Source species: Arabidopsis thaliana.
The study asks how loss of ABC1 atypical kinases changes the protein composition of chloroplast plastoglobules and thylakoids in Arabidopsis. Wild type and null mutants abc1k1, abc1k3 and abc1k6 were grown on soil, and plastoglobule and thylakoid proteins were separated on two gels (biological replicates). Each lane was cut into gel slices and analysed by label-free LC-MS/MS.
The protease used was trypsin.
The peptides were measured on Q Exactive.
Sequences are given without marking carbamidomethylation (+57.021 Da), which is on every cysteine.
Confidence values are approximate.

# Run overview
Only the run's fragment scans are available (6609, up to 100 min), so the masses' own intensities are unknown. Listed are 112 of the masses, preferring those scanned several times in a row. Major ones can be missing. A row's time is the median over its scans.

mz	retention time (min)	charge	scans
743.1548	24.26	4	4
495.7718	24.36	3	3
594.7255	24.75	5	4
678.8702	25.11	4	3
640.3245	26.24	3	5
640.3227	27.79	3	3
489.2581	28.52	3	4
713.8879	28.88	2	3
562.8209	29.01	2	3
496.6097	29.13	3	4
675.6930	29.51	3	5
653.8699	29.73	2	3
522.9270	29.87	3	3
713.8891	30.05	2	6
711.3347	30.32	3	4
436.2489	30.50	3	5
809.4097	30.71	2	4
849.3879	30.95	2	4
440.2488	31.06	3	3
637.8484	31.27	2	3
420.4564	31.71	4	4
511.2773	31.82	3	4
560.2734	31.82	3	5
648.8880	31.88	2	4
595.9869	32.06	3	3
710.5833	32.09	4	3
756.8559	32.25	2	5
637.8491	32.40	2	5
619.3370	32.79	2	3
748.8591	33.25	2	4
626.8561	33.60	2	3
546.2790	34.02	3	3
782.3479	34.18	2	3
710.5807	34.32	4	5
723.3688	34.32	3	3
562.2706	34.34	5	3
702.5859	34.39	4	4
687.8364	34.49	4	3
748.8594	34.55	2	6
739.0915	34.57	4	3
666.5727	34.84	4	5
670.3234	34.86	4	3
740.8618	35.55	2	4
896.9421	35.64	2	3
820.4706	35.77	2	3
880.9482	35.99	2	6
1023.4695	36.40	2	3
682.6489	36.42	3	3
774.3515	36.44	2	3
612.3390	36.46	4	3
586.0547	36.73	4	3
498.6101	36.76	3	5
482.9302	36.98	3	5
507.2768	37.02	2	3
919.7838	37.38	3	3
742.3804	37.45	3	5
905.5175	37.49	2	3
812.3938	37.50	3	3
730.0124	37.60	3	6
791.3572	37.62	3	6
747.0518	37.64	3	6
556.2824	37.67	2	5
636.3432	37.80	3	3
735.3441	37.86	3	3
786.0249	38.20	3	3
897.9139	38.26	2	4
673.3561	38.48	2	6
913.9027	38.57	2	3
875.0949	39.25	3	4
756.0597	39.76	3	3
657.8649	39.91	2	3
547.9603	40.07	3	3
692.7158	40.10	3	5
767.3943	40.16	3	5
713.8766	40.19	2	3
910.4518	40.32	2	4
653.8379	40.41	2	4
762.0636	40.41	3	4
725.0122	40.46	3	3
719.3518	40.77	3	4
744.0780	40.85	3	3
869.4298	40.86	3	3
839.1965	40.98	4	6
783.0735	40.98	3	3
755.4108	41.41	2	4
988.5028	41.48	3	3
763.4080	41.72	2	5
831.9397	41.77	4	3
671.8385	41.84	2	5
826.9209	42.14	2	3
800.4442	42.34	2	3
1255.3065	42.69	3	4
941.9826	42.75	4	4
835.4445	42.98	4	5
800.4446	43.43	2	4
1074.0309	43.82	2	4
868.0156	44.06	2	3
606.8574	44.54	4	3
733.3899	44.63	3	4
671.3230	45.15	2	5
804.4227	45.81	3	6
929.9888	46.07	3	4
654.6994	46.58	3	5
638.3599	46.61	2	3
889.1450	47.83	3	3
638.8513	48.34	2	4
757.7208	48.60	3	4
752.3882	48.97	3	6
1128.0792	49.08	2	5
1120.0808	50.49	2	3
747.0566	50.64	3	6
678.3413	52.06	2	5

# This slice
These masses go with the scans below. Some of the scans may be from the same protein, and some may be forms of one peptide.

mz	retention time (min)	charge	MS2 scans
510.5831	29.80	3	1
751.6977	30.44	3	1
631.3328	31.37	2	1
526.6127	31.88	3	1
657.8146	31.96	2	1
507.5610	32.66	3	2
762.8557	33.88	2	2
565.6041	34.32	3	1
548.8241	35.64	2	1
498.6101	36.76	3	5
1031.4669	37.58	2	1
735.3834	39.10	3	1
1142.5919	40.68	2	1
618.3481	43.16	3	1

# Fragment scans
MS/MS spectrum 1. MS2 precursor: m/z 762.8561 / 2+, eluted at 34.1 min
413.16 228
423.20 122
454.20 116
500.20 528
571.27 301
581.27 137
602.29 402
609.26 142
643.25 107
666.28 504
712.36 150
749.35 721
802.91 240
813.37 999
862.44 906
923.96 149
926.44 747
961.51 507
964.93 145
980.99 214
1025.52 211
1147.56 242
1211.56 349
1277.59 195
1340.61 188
Potential peptides: {"SPT[+27.9949]GEVIFGGETM[+15.9949]R": "about even, 55%", "[+27.9949]-SPTGEVIFGGETM[+15.9949]R": "less likely, 25%", "S[+27.9949]PTGEVIFGGETM[+15.9949]R": "less likely, 5%"}
The site of the modification is ambiguous.
Annotated peaks for the first candidate: 423.20 y3, 609.26 y5, 666.28 y6, 813.37 y7, 926.44 y8, 1025.52 y9, 1211.56 y11, 1340.61 y12, 500.20 b5, 712.36 b7, 862.44 y8-CH4SO, 961.51 y9-CH4SO, 581.27 b6-H2O

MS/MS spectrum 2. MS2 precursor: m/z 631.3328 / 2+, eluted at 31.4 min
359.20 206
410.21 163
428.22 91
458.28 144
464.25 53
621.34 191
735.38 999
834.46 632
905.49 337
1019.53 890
Potential peptides: {"EINAVNYVSPR": "almost certain, 99%"}
Annotated peaks: 359.20 y3, 458.28 y4, 621.34 y5, 735.38 y6, 834.46 y7, 905.49 y8, 1019.53 y9, 428.22 b4, 410.21 b4-H2O

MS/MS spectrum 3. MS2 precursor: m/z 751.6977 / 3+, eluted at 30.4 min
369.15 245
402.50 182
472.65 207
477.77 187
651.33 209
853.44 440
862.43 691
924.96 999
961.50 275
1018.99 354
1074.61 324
Potential peptides: {"ESSTGSGAWSTQLVESQNEKK": "about even, 60%"}
Annotated peaks: 862.43 y7, 961.50 y8, 924.96 y17²⁺, 1018.99 y19²⁺

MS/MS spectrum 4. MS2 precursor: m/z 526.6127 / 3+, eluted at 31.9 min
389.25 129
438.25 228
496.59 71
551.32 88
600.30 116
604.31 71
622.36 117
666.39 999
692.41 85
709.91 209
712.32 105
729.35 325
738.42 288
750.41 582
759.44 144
Potential peptides: {"KDELNEVGAAIYQK": "highly likely, 90%"}
Annotated peaks: 551.32 y4, 622.36 y5, 600.30 b5, 729.35 b6, 712.32 b6-NH3

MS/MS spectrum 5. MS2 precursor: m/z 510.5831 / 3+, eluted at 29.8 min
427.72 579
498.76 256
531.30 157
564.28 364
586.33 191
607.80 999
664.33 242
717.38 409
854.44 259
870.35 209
Potential peptides: {"DSLSMAAHADGEVVK": "almost certain, 99%"}
Annotated peaks: 531.30 y5, 717.38 y7, 854.44 y8, 427.72 y8²⁺, 498.76 y10²⁺, 564.28 y11²⁺, 607.80 y12²⁺, 664.33 y13²⁺

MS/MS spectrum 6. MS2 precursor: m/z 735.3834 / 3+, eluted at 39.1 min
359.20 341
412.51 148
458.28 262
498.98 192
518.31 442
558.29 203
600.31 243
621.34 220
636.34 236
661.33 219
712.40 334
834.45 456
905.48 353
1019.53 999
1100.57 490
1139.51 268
Compared with scan 2, the neutral mass is about 942.48 Da heavier. Recurring here: scan 2's y5, y7, y8 and y9.
Potential peptides: {"GSLNSVGGVATEINAVNYVSPR": "highly likely, 90%"}
Annotated peaks: 621.34 y5, 834.45 y7, 905.48 y8, 1019.53 y9, 558.29 b6

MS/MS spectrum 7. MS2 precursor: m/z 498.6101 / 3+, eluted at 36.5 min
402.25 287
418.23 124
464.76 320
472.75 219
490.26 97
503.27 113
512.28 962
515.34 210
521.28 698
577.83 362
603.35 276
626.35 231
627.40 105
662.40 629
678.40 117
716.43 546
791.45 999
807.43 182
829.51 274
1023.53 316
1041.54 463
Potential peptides: {"EIPLP[+15.9949]HEFILNR": "about even, 45%", "EIPLPH[+15.9949]EFILNR": "less likely, 30%"}
The site of the modification is ambiguous.
Annotated peaks for the first candidate: 402.25 y3, 515.34 y4, 662.40 y5, 791.45 y6, 464.76 y7²⁺, 1041.54 y8, 521.28 y8²⁺, 577.83 y9²⁺, 626.35 y10²⁺, 490.26 b8²⁺, 1023.53 y8-H2O, 512.28 y8-H2O²⁺

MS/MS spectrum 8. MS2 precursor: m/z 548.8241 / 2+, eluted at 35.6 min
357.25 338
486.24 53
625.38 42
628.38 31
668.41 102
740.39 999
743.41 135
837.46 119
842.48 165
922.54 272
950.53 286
Potential peptides: {"[+27.9949]-ILVDRDPIK": "highly likely, 85%"}
Annotated peaks: 357.25 y3, 628.38 y5, 743.41 y6, 842.48 y7, 625.38 b5, 740.39 b6, 837.46 b7, 950.53 b8, 922.54 a8, 486.24 internal VDRD

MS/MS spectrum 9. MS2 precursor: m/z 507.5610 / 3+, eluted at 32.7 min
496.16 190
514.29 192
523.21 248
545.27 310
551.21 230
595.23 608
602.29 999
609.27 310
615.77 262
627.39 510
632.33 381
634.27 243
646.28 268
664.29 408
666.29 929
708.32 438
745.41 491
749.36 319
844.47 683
Potential peptides: {"SPTGEVIFGGETM[+15.9949]R with an aluminium ion in place of three protons (+23.958 Da) (unlocalised)": "about even, 40%"}
Annotated peaks: 609.27 y5, 666.29 y6, 496.16 b5, 595.23 b6, 708.32 b7, 545.27 y5-CH4SO, 602.29 y6-CH4SO, 749.36 y7-CH4SO

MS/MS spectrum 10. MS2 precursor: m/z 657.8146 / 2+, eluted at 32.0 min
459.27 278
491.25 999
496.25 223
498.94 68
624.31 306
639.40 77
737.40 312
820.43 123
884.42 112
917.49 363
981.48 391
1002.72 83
Potential peptides: {"FGEPM[+15.9949]IQGYTR": "almost certain, 99%"}
Annotated peaks: 496.25 y4, 624.31 y5, 737.40 y6, 884.42 y7, 981.48 y8, 491.25 y8²⁺

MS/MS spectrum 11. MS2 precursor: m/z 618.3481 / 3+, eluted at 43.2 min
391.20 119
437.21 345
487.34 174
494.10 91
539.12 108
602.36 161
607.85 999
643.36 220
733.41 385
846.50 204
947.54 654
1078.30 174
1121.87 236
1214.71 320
Potential peptides: {"EPLDIAPGITLMDALKR": "highly likely, 90%"}
Annotated peaks: 487.34 y4, 602.36 y5, 733.41 y6, 846.50 y7, 947.54 y8, 1214.71 y11, 607.85 y11²⁺, 643.36 y12²⁺, 437.21 b4-H2O

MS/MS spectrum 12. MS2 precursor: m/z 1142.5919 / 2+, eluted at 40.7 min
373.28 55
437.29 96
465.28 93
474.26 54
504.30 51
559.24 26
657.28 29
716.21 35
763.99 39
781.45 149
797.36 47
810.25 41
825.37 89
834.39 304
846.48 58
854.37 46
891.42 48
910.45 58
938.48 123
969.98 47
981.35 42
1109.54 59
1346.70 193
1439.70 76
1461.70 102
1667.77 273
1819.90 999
Potential peptides: no peptide assigned

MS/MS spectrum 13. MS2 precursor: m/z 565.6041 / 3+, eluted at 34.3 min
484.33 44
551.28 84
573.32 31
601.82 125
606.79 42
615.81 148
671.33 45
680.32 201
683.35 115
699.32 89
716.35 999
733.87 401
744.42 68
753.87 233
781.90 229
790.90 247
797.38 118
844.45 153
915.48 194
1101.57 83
Potential peptides: {"TSFEEWAKP[+15.9949]GHFSR": "more likely than not, 65%", "TSFEEWAKPGH[+15.9949]FSR": "less likely, 5%"}
The site of the modification is ambiguous.
Annotated peaks for the first candidate: 716.35 y6, 844.45 y7, 915.48 y8, 1101.57 y9, 551.28 y9²⁺, 615.81 y10²⁺, 680.32 y11²⁺, 753.87 y12²⁺, 797.38 y13²⁺, 699.32 y6-NH3, 671.33 y11-H2O²⁺

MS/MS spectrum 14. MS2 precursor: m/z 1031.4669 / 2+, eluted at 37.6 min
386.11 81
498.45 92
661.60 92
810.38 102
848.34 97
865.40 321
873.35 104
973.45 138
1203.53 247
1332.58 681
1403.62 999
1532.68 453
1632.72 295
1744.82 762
Potential peptides: {"AFNPTQAEETYSM[+31.9898]VTANR": "less likely, 35%"}
Annotated peaks: 810.38 y7, 973.45 y8, 1203.53 y10, 1332.58 y11, 1403.62 y12, 1632.72 y14, 865.40 y15²⁺

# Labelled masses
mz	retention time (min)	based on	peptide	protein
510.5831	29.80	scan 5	DSLSMAAHADGEVVK	At1g74260
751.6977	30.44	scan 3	ESSTGSGAWSTQLVESQNEKK (uncertain)	At1g29470, if the peptide is right
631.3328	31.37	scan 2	EINAVNYVSPR	psbC
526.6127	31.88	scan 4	KDELNEVGAAIYQK	At1g29470
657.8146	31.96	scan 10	FGEPM[+15.9949]IQGYTR	At1g74260
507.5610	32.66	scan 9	SPTGEVIFGGETM[+15.9949]R with an aluminium ion in place of three protons (+23.958 Da) (unlocalised) (only a guess)	psbC, if the peptide is right
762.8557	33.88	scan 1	SPT[+27.9949]GEVIFGGETM[+15.9949]R (site uncertain)	psbC
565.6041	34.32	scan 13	TSFEEWAKP[+15.9949]GHFSR (uncertain)	psaA, if the peptide is right
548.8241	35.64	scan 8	[+27.9949]-ILVDRDPIK	psaA
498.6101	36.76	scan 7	EIPLP[+15.9949]HEFILNR (only a guess)	psaA, if the peptide is right
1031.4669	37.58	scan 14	AFNPTQAEETYSM[+31.9898]VTANR (only a guess)	psbD, if the peptide is right
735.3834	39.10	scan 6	GSLNSVGGVATEINAVNYVSPR	psbC
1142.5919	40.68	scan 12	unknown	-
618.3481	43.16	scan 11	EPLDIAPGITLMDALKR	At1g74260

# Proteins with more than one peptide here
- Scans 1, 2 and 6: 3 peptides of Photosystem II CP43 reaction center protein (psbC, P56778). These scans cover residues 344-357 and 402-423 of its 473 residues. Scan 9 may belong here too.
- Scans 5, 10 and 11: 3 peptides of Probable phosphoribosylformylglycinamidine synthase, chloroplastic/mitochondrial (At1g74260, Q9M8D3). These scans cover residues 481-491, 731-747 and 884-898 of its 1407 residues.